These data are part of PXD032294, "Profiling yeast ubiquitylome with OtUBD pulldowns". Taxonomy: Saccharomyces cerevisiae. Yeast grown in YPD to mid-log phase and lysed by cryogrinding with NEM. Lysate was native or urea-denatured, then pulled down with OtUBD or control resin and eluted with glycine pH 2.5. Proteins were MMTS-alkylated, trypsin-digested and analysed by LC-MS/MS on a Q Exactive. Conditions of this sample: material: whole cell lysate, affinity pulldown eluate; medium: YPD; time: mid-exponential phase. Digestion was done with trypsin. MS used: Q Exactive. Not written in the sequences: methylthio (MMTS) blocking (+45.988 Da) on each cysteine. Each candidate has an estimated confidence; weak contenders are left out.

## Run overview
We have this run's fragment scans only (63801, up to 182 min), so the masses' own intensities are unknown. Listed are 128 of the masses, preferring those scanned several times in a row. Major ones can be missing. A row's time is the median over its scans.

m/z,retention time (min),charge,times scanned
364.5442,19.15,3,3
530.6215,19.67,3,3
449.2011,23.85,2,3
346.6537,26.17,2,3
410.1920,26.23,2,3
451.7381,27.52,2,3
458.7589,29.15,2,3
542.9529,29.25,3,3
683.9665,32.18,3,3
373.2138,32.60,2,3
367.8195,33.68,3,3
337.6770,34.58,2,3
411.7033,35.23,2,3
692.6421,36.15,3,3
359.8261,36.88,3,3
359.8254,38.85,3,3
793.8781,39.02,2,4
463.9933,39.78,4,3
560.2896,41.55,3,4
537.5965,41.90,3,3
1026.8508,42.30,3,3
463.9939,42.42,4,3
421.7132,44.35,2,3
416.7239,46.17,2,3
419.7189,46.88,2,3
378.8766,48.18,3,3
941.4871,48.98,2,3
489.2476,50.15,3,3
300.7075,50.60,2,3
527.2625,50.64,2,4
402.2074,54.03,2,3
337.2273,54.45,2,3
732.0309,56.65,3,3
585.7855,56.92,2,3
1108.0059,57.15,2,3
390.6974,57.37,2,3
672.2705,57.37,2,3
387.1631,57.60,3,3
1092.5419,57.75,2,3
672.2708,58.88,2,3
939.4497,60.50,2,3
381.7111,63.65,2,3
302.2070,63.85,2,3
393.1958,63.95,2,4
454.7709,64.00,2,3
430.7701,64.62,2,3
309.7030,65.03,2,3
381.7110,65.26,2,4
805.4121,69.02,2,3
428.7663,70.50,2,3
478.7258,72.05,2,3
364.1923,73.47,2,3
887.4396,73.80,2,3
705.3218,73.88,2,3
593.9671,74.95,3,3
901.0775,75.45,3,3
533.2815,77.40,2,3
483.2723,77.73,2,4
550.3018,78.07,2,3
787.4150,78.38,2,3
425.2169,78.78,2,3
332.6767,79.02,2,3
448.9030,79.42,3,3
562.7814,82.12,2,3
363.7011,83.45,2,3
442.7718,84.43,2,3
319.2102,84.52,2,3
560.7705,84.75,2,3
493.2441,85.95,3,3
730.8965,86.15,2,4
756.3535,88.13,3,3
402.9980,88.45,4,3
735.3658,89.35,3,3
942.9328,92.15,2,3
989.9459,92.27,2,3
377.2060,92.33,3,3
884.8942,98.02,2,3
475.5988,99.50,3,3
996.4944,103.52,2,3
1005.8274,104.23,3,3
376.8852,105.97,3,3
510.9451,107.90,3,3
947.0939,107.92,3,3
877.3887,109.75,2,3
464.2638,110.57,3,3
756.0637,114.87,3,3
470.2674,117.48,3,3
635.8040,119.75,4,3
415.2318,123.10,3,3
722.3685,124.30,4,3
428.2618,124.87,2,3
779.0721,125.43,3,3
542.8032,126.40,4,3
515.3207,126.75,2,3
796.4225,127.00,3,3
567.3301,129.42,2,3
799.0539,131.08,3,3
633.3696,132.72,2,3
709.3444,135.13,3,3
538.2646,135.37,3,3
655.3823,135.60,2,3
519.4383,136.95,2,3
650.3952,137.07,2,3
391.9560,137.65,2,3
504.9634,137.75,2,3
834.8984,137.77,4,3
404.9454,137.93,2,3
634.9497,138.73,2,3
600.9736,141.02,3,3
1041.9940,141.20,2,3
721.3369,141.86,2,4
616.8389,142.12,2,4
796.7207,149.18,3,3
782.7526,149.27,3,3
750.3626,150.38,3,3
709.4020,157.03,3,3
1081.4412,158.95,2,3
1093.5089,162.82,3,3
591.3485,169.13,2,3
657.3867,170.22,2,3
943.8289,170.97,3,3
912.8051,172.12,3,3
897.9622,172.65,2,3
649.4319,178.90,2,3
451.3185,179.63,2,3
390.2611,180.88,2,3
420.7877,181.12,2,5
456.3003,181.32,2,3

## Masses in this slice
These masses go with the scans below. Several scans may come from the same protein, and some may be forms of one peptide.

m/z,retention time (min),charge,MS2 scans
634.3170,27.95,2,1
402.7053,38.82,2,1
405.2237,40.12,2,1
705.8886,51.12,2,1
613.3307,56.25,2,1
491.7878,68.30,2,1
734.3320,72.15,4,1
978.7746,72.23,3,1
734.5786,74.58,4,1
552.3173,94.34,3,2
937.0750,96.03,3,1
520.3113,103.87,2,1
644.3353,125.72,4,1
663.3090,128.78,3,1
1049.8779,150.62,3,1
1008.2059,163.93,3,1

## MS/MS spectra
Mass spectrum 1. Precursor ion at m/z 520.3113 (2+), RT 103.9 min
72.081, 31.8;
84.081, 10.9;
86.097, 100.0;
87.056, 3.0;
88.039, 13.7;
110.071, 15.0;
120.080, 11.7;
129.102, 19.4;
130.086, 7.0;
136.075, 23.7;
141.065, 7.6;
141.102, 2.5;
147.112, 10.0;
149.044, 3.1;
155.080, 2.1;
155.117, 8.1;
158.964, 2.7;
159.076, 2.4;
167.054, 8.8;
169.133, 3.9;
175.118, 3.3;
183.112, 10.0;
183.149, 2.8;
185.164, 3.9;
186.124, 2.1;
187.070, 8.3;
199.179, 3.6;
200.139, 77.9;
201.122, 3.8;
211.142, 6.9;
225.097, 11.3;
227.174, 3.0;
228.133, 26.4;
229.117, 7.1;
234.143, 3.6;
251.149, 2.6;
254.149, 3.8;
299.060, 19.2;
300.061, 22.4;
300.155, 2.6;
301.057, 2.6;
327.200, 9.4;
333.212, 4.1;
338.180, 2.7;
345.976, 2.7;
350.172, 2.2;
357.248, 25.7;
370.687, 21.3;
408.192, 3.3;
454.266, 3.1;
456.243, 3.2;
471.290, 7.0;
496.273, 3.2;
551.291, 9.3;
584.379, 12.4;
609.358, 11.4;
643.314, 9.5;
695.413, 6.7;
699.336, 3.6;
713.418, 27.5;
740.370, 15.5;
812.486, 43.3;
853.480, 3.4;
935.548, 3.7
Sequence: NLVEINPLK (confident)
Fragment assignments:
147.112	y1
357.248	y3
471.290	y4
584.379	y5
713.418	y6
812.486	y7
228.133	b2
327.200	b3
456.243	b4
129.102	y1-H2O
130.086	y1-NH3
454.266	y4-NH3
695.413	y6-H2O
87.056	a1
200.139	a2
183.149	internal PL-CO
201.122	internal VE-CO
211.142	internal PL
229.117	internal VE
72.081	imm(V)
84.081	imm(K-NH3)
86.097	imm(L/I)

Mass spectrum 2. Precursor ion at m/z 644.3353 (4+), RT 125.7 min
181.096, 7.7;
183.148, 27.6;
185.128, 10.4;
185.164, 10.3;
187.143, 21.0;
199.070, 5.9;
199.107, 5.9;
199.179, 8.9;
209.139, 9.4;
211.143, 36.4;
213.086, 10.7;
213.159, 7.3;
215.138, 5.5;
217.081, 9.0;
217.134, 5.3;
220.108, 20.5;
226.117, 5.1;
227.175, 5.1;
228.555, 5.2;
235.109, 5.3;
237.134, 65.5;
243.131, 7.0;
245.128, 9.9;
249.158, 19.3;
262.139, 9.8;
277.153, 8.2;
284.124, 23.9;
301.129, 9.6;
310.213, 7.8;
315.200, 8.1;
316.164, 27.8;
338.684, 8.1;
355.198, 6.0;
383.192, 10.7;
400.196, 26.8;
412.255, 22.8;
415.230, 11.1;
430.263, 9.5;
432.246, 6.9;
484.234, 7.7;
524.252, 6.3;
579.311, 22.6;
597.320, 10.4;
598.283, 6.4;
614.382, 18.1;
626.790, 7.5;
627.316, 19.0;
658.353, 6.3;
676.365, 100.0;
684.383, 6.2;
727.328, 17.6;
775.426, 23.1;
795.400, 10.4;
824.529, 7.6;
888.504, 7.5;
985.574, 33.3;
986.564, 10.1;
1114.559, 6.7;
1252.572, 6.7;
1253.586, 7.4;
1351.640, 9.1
Sequence: VHYLNPDHEFVHTPLVPFAVDK (confident)
Fragment assignments:
262.139	y2
432.246	y4
579.311	y5
676.365	y6
338.684	y6++
775.426	y7
888.504	y8
985.574	y9
237.134	b2
400.196	b3
627.316	b5
1252.572	b10
626.790	b10++
1351.640	b11
658.353	y6-H2O
209.139	a2
181.096	internal TP-H2O
183.148	internal PL-CO
185.164	internal LV-CO
199.107	internal TP
211.143	internal PL
213.086	internal PD
213.159	internal LV
217.134	internal PF-CO
245.128	internal PF
249.158	internal YL-CO
277.153	internal YL
301.129	internal HY
310.213	internal PLV
316.164	internal PFA
1253.586	b10 iso1

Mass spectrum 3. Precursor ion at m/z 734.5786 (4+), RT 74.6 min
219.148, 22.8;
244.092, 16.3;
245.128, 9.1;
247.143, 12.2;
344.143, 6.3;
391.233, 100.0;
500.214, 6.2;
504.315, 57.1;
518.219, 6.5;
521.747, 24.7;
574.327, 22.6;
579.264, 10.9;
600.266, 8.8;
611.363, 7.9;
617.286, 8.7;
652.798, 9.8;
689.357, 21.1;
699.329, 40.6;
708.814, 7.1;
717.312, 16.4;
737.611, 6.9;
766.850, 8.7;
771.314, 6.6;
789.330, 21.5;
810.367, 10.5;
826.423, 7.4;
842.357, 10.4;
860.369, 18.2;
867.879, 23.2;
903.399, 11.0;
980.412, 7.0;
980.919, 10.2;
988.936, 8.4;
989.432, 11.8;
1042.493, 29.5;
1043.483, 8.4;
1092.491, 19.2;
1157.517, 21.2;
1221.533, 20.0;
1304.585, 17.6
Sequence: TSQSNVGDAVGNADSVEFN[Deamidated]SEHDSPSKR (confident)
Fragment assignments:
574.327	y5
689.357	y6
826.423	y7
1042.493	y9
521.747	y9++
1157.517	y10
579.264	y10++
1304.585	y11
652.798	y11++
717.312	y12++
766.850	y13++
810.367	y14++
867.879	y15++
903.399	y16++
988.936	y18++
518.219	b5
617.286	b6
789.330	b8
860.369	b9
708.814	y12-NH3++
980.412	y18-NH3++
500.214	b5-H2O
600.266	b6-NH3
771.314	b8-H2O
842.357	b9-H2O
244.092	internal GDA
980.919	y18-NH3++ iso1
989.432	y18++ iso1

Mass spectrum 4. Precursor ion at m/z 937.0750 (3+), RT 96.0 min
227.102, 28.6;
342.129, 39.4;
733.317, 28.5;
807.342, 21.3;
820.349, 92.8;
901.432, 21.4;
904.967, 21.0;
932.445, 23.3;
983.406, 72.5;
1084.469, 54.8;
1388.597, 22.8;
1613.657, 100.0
Sequence: YNPVSSNFSTVPEDSTTYSNDTNNR (tentative)
Fragment assignments:
733.317	y6
820.349	y7
983.406	y8
1084.469	y9
1613.657	y14
807.342	y14++
227.102	internal PE
342.129	internal PED

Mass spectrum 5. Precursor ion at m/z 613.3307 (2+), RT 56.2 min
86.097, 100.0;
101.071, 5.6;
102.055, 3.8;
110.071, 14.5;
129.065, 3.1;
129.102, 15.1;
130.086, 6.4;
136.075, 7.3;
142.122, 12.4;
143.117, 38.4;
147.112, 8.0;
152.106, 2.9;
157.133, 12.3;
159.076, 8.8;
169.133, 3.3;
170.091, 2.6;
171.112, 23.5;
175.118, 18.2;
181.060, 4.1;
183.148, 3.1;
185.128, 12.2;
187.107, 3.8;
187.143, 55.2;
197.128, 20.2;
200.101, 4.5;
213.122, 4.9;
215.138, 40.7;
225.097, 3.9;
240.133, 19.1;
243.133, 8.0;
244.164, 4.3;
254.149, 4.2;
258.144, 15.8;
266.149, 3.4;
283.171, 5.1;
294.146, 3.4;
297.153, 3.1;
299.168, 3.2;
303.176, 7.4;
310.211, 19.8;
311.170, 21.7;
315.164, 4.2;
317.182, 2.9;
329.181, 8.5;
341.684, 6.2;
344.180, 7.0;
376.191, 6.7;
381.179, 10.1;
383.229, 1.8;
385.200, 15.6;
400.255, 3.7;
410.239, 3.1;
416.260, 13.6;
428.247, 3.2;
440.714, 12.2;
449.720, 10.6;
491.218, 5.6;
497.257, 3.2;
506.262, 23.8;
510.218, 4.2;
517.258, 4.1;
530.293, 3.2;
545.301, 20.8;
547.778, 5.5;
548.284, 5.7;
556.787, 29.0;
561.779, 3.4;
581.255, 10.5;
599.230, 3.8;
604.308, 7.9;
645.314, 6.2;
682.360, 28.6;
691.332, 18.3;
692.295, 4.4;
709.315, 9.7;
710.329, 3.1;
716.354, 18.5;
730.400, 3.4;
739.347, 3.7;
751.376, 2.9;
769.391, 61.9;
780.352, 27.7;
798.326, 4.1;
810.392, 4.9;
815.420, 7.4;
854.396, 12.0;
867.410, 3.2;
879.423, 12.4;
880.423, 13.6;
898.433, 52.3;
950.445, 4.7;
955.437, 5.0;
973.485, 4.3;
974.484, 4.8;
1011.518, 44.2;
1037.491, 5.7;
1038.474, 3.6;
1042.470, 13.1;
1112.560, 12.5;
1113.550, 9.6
Sequence: ITLESHEIQR (confident)
Fragment assignments:
175.118	y1
303.176	y2
416.260	y3
545.301	y4
682.360	y5
341.684	y5++
769.391	y6
385.200	y6++
898.433	y7
449.720	y7++
1011.518	y8
506.262	y8++
1112.560	y9
556.787	y9++
215.138	b2
810.392	b7
751.376	y6-H2O
376.191	y6-H2O++
880.423	y7-H2O
440.714	y7-H2O++
497.257	y8-H2O++
547.778	y9-H2O++
197.128	b2-H2O
310.211	b3-H2O
187.143	a2
225.097	internal SH
243.133	internal LE
344.180	internal TLE
86.097	imm(L/I)
101.071	imm(Q)
102.055	imm(E)
110.071	imm(H)
548.284	y9-H2O++ iso1

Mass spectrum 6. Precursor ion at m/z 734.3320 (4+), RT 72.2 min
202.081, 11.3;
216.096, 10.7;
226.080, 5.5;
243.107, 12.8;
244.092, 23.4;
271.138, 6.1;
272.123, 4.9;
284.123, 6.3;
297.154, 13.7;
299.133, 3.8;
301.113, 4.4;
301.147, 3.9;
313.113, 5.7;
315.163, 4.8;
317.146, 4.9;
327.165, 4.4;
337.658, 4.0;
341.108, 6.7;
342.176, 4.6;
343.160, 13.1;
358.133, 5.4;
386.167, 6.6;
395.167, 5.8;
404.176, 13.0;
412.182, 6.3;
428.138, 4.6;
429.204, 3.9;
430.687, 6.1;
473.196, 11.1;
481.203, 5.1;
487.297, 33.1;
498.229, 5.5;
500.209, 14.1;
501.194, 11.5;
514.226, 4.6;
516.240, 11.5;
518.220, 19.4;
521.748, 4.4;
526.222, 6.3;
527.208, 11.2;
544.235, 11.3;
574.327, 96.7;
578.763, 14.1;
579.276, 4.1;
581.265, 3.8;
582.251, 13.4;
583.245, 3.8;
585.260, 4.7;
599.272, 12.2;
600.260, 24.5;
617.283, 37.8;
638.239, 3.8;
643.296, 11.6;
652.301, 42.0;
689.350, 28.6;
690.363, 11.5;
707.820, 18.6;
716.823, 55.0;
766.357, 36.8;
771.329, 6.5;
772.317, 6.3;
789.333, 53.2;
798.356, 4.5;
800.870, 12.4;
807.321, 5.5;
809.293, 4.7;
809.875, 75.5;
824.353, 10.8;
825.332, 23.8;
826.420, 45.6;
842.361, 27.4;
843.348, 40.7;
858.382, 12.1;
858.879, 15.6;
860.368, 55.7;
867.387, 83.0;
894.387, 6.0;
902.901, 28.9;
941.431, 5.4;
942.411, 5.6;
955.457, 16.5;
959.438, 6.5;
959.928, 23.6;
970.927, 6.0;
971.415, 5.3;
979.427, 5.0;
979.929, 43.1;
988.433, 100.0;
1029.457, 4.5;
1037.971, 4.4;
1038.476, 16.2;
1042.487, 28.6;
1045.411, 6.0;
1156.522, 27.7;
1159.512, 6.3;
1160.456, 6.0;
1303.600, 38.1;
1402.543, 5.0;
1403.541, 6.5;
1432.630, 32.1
Relative to scan 3, this peptide measures about 0.99 Da lighter. The peaks in common include that scan's b6, b8, b9, y5, y6, y7, y9 and y9++. Moved by the same mass, divided by the ion's charge: scan 3's y10 to 1156.522, y10++ to 578.763, y11 to 1303.600, y11++ to 652.301, y12++ to 716.823.
Sequence: TSQSNVGDAVGNADSVEFNSEHDSPSKR (confident)
Fragment assignments:
487.297	y4
574.327	y5
689.350	y6
826.420	y7
955.457	y8
1042.487	y9
521.748	y9++
1156.522	y10
578.763	y10++
1303.600	y11
652.301	y11++
1432.630	y12
716.823	y12++
766.357	y13++
809.875	y14++
867.387	y15++
902.901	y16++
959.928	y17++
988.433	y18++
1037.971	y19++
1159.512	y22++
317.146	b3
404.176	b4
518.220	b5
617.283	b6
789.333	b8
860.368	b9
959.438	b10
643.296	y11-H2O++
707.820	y12-H2O++
800.870	y14-H2O++
858.382	y15-H2O++
858.879	y15-NH3++
894.387	y16-NH3++
979.427	y18-H2O++
979.929	y18-NH3++
1029.457	y19-NH3++
299.133	b3-H2O
386.167	b4-H2O
500.209	b5-H2O
501.194	b5-NH3
599.272	b6-H2O
600.260	b6-NH3
771.329	b8-H2O
772.317	b8-NH3
842.361	b9-H2O
843.348	b9-NH3
941.431	b10-H2O
942.411	b10-NH3
202.081	internal SN
216.096	internal SQ
243.107	internal GNA
244.092	internal GDA
271.138	internal NVG
272.123	internal VGD
301.113	internal NAD
301.147	internal SNV
342.176	internal AVGN
343.160	internal VGDA
358.133	internal GNAD
429.204	internal QSNV

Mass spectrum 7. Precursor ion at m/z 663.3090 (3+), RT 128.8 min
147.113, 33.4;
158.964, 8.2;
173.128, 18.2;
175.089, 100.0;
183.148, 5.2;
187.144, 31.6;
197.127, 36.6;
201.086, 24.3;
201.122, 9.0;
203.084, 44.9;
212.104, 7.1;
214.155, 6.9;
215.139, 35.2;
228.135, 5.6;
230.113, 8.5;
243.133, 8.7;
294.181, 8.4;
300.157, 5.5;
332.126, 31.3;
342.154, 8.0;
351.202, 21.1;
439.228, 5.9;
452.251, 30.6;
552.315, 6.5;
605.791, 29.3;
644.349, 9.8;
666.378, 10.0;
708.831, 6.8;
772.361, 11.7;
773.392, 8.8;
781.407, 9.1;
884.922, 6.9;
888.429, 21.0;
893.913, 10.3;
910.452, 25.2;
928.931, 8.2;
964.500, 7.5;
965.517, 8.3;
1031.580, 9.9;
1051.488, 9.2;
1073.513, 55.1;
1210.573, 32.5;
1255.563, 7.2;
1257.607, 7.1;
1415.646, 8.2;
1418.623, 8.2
Sequence: MAEIEGFHYEDTLTGFK (confident)
Fragment assignments:
147.113	y1
294.181	y2
351.202	y3
452.251	y4
666.378	y6
781.407	y7
910.452	y8
1073.513	y9
1210.573	y10
605.791	y10++
772.361	y13++
928.931	y16++
203.084	b2
332.126	b3
175.089	a2
187.144	internal TL-CO
197.127	internal TL-H2O
201.086	internal AE
215.139	internal TL
243.133	internal EI
300.157	internal IEG
342.154	internal GFH

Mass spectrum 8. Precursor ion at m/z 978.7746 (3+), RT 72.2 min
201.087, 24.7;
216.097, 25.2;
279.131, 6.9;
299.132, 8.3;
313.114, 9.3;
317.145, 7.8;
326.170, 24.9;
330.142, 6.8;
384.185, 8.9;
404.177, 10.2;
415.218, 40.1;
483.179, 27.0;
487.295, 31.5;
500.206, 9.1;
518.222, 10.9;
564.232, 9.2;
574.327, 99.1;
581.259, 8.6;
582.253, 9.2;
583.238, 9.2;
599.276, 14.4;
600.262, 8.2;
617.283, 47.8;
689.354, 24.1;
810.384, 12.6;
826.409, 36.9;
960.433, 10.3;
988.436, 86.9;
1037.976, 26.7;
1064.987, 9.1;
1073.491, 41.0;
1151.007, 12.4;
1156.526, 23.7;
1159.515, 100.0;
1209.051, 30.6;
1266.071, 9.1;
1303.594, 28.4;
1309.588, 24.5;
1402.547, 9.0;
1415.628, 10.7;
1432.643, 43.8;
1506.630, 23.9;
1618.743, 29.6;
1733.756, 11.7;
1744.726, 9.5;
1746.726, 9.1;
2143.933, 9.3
The same neutral mass as scan 6, at another charge and at about the same time. Shared peaks include scan 6's y6, y7, y10, y11, y12, y18++, y19++ and y22++.
Sequence: TSQSNVGDAVGNADSVEFNSEHDSPSKR (confident)
Fragment assignments:
487.295	y4
574.327	y5
689.354	y6
826.409	y7
1156.526	y10
1303.594	y11
1432.643	y12
1618.743	y14
1733.756	y15
988.436	y18++
1037.976	y19++
1073.491	y20++
1159.515	y22++
1209.051	y23++
1266.071	y24++
1309.588	y25++
317.145	b3
404.177	b4
518.222	b5
617.283	b6
1415.628	y12-NH3
1064.987	y20-NH3++
1151.007	y22-NH3++
299.132	b3-H2O
500.206	b5-H2O
599.276	b6-H2O
600.262	b6-NH3
216.097	internal SQ
330.142	internal QSN

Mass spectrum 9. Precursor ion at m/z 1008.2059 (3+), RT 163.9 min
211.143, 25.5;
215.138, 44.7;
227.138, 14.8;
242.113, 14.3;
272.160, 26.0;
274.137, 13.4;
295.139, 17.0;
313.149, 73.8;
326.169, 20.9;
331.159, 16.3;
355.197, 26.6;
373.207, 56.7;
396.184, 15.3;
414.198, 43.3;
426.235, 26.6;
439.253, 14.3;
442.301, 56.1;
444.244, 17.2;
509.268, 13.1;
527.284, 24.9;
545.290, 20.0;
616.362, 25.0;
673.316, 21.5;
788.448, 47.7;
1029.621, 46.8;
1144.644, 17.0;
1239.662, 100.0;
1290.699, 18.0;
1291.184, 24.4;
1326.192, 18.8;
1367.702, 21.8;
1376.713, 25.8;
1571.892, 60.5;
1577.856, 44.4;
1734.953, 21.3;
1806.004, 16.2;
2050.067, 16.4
Sequence: SAITATPLFAEDAYSNLLDKLTASSPVVK (fairly confident)
Fragment assignments:
442.301	y4
616.362	y6
788.448	y8
1029.621	y10
1144.644	y11
1571.892	y15
1734.953	y16
1806.004	y17
2050.067	y19
1239.662	y23++
272.160	b3
373.207	b4
444.244	b5
545.290	b6
1367.702	y26-NH3++
355.197	b4-H2O
426.235	b5-H2O
527.284	b6-H2O
211.143	internal PL
215.138	internal IT
274.137	internal TAT
673.316	internal PLFAED

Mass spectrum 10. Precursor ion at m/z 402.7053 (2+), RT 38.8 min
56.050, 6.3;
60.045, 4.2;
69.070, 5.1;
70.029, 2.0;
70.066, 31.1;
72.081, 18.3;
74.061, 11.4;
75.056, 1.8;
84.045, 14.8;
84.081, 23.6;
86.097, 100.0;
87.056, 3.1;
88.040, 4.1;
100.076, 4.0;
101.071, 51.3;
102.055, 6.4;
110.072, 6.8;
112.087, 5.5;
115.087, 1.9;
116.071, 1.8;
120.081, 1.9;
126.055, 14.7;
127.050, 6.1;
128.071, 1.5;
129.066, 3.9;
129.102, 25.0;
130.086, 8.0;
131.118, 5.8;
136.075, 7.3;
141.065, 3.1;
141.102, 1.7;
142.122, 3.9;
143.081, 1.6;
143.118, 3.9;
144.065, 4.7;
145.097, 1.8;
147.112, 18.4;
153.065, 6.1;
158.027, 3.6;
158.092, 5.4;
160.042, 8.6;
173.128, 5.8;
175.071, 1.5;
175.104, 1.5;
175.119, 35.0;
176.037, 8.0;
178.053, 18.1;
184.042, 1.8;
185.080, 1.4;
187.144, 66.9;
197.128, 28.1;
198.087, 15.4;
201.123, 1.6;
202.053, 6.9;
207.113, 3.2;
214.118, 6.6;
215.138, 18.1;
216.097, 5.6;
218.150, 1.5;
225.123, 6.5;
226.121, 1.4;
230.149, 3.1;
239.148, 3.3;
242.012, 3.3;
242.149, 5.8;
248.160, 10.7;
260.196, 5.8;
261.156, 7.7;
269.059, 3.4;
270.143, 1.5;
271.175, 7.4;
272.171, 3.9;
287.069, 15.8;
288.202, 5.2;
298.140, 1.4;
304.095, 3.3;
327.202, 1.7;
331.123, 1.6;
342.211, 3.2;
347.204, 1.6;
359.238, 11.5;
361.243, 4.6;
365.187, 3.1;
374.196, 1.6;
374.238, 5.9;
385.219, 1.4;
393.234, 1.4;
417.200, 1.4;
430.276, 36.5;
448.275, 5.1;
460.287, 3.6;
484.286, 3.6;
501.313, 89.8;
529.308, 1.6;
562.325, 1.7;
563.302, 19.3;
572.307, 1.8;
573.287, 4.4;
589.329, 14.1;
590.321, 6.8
Sequence: unidentified

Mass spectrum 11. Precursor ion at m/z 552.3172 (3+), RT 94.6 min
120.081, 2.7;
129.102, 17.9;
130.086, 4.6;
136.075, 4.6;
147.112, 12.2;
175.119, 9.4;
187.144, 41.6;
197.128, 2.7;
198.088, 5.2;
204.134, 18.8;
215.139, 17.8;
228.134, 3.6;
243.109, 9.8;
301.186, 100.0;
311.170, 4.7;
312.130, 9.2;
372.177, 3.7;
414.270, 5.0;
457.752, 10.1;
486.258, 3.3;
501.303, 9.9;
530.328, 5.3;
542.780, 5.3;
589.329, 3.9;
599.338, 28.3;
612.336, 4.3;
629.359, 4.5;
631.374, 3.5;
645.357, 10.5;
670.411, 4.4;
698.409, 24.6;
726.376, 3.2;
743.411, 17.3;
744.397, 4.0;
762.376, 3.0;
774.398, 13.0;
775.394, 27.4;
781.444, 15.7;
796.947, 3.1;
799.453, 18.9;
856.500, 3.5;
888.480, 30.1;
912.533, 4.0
Sequence: KVEELVTLNQSIPGK (confident)
Fragment assignments:
147.112	y1
204.134	y2
301.186	y3
414.270	y4
501.303	y5
629.359	y6
743.411	y7
486.258	b4
599.338	b5
698.409	b6
799.453	b7
912.533	b8
129.102	y1-H2O
130.086	y1-NH3
612.336	y6-NH3
726.376	y7-NH3
781.444	b7-H2O
670.411	a6
187.144	internal TL-CO
197.128	internal TL-H2O
215.139	internal TL
228.134	internal LN
243.109	internal NQ
372.177	internal EEL

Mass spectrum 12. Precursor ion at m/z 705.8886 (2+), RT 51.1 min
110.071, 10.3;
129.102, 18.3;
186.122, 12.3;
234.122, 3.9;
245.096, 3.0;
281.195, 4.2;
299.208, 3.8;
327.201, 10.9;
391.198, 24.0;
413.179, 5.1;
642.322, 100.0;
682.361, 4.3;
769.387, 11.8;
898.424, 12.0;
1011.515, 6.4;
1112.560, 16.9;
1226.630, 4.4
Relative to scan 5, this peptide measures about 185.12 Da heavier. The peaks in common include that scan's y5, y6, y7, y8 and y9.
Sequence: GKITLESHEIQR (confident)
Fragment assignments:
682.361	y5
769.387	y6
898.424	y7
1011.515	y8
1112.560	y9
186.122	b2
299.208	b3
281.195	b3-H2O
110.071	imm(H)

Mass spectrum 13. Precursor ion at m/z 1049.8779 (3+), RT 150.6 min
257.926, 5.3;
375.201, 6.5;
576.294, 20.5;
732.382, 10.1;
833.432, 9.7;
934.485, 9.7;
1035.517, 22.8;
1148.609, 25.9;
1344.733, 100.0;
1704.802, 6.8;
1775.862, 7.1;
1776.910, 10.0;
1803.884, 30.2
Sequence: GGFICVQQRPSIETAAVPVITTTGVGLDSGK (fairly confident)
Fragment assignments:
576.294	y6
732.382	y8
833.432	y9
934.485	y10
1035.517	y11
1148.609	y12
1344.733	y14
375.201	b4
1704.802	b16
1803.884	b17

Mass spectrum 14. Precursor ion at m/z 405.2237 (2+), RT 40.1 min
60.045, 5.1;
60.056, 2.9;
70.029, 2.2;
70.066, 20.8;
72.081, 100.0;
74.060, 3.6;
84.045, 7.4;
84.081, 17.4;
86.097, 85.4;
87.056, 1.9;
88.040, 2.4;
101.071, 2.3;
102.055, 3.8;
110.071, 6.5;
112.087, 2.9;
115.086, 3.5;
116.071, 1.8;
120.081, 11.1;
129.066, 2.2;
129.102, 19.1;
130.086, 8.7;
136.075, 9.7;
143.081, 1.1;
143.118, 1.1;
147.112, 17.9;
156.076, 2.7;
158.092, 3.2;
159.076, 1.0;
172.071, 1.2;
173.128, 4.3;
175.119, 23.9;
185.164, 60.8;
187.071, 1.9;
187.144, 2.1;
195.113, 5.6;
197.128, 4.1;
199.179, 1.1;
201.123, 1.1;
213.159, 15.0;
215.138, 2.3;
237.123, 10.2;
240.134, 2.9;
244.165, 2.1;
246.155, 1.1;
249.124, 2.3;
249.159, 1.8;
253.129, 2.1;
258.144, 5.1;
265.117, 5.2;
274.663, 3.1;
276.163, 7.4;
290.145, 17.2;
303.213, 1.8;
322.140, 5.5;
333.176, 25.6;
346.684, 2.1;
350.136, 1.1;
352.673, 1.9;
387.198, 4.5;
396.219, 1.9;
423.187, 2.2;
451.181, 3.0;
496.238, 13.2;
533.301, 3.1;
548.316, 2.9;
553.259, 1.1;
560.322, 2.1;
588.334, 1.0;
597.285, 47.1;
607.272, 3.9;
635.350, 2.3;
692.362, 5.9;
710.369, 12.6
Sequence: VLTYGEK (confident)
Fragment assignments:
147.112	y1
333.176	y3
496.238	y4
597.285	y5
710.369	y6
213.159	b2
129.102	y1-H2O
130.086	y1-NH3
258.144	y2-H2O
290.145	y5-H2O++
692.362	y6-H2O
346.684	y6-H2O++
185.164	a2
396.219	precursor-H2O++
159.076	internal GE-CO
187.071	internal GE
187.144	internal LT-CO
197.128	internal LT-H2O
215.138	internal LT
237.123	internal TY-CO
265.117	internal TY
322.140	internal TYG
350.136	internal YGE
451.181	internal TYGE
72.081	imm(V)
74.060	imm(T)
84.045	imm(E-H2O)
84.081	imm(K-NH3)
86.097	imm(L/I)
102.055	imm(E)
136.075	imm(Y)

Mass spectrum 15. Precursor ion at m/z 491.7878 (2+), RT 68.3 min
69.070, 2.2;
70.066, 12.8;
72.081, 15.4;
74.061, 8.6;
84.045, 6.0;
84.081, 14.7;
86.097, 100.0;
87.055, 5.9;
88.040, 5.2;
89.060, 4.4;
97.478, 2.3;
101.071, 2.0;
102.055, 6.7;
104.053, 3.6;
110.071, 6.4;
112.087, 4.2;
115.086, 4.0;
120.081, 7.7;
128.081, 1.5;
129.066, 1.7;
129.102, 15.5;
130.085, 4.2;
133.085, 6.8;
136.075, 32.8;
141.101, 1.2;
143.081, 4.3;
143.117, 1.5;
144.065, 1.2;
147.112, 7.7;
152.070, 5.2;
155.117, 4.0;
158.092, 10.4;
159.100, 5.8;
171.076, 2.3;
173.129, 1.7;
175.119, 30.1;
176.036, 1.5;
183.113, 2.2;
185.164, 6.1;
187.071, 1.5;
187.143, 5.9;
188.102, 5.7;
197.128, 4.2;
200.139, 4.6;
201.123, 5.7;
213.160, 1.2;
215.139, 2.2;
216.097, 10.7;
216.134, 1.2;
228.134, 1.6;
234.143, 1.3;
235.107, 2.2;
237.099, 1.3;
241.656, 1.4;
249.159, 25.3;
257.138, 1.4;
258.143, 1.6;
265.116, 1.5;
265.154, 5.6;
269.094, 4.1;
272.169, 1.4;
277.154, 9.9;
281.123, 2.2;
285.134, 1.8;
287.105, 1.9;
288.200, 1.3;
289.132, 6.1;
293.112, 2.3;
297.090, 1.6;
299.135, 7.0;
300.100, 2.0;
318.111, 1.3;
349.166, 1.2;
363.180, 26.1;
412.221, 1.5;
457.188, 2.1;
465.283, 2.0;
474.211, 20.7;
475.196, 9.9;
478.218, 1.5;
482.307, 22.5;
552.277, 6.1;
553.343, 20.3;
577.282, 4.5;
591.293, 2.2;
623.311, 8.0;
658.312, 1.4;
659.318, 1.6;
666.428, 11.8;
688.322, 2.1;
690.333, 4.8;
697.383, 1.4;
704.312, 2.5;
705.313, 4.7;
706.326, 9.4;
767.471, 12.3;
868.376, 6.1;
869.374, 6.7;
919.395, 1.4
Sequence: NTTIAPPIR (confident)
Fragment assignments:
175.119	y1
288.200	y2
482.307	y4
241.656	y4++
553.343	y5
666.428	y6
767.471	y7
216.097	b2
158.092	y1-NH3
465.283	y4-NH3
299.135	b3-H2O
412.221	b4-H2O
87.055	a1
188.102	a2
70.066	imm(P)
74.061	imm(T)
86.097	imm(L/I)
112.087	imm(R-NH3)

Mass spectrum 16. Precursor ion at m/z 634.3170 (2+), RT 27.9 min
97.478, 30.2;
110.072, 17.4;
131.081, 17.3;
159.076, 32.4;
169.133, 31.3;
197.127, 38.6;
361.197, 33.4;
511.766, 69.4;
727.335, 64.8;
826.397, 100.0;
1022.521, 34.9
Sequence: SASPVVGEHQEK (fairly confident)
Fragment assignments:
727.335	y6
826.397	y7
1022.521	y9
511.766	y9++
159.076	b2
131.081	a2
169.133	internal PV-CO
197.127	internal PV
110.072	imm(H)

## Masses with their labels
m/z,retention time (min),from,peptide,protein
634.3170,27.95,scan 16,SASPVVGEHQEK,KIN2
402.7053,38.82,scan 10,unlabelled,-
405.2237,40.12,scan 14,VLTYGEK,ITR1 (or a close relative)
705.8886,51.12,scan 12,GKITLESHEIQR,ITR1
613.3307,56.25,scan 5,ITLESHEIQR,ITR1
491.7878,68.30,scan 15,NTTIAPPIR,KIN2
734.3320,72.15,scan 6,TSQSNVGDAVGNADSVEFNSEHDSPSKR,ITR1
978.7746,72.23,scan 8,TSQSNVGDAVGNADSVEFNSEHDSPSKR,ITR1
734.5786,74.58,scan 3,TSQSNVGDAVGNADSVEFN[Deamidated]SEHDSPSKR,ITR1
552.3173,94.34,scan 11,KVEELVTLNQSIPGK,ITR1
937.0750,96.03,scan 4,YNPVSSNFSTVPEDSTTYSNDTNNR (uncertain),"KIN2, if the peptide is right"
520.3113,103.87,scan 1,NLVEINPLK,PRM15
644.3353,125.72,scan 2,VHYLNPDHEFVHTPLVPFAVDK,PRM15
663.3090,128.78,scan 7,MAEIEGFHYEDTLTGFK,PRM15
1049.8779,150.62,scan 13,GGFICVQQRPSIETAAVPVITTTGVGLDSGK,KIN2
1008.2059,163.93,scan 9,SAITATPLFAEDAYSNLLDKLTASSPVVK,MET18

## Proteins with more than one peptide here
- Scans 1, 2 and 7: 3 peptides of Phosphoribomutase (PRM15, Q03262). These scans cover residues 125-146, 233-241 and 391-407 of its 622 residues.
- Scans 3, 5, 6, 8, 11, 12 and 14: 5 peptides of Myo-inositol transporter 1 (ITR1, P30605). These scans cover residues 12-51, 122-128 and 301-315 of its 584 residues. 1 of the peptides could also come from a close relative.
- Scans 13, 15 and 16: 3 peptides of Serine/threonine-protein kinase KIN2 (KIN2, P13186). These scans cover residues 641-652, 732-740 and 956-986 of its 1147 residues. Scan 4 may belong here too.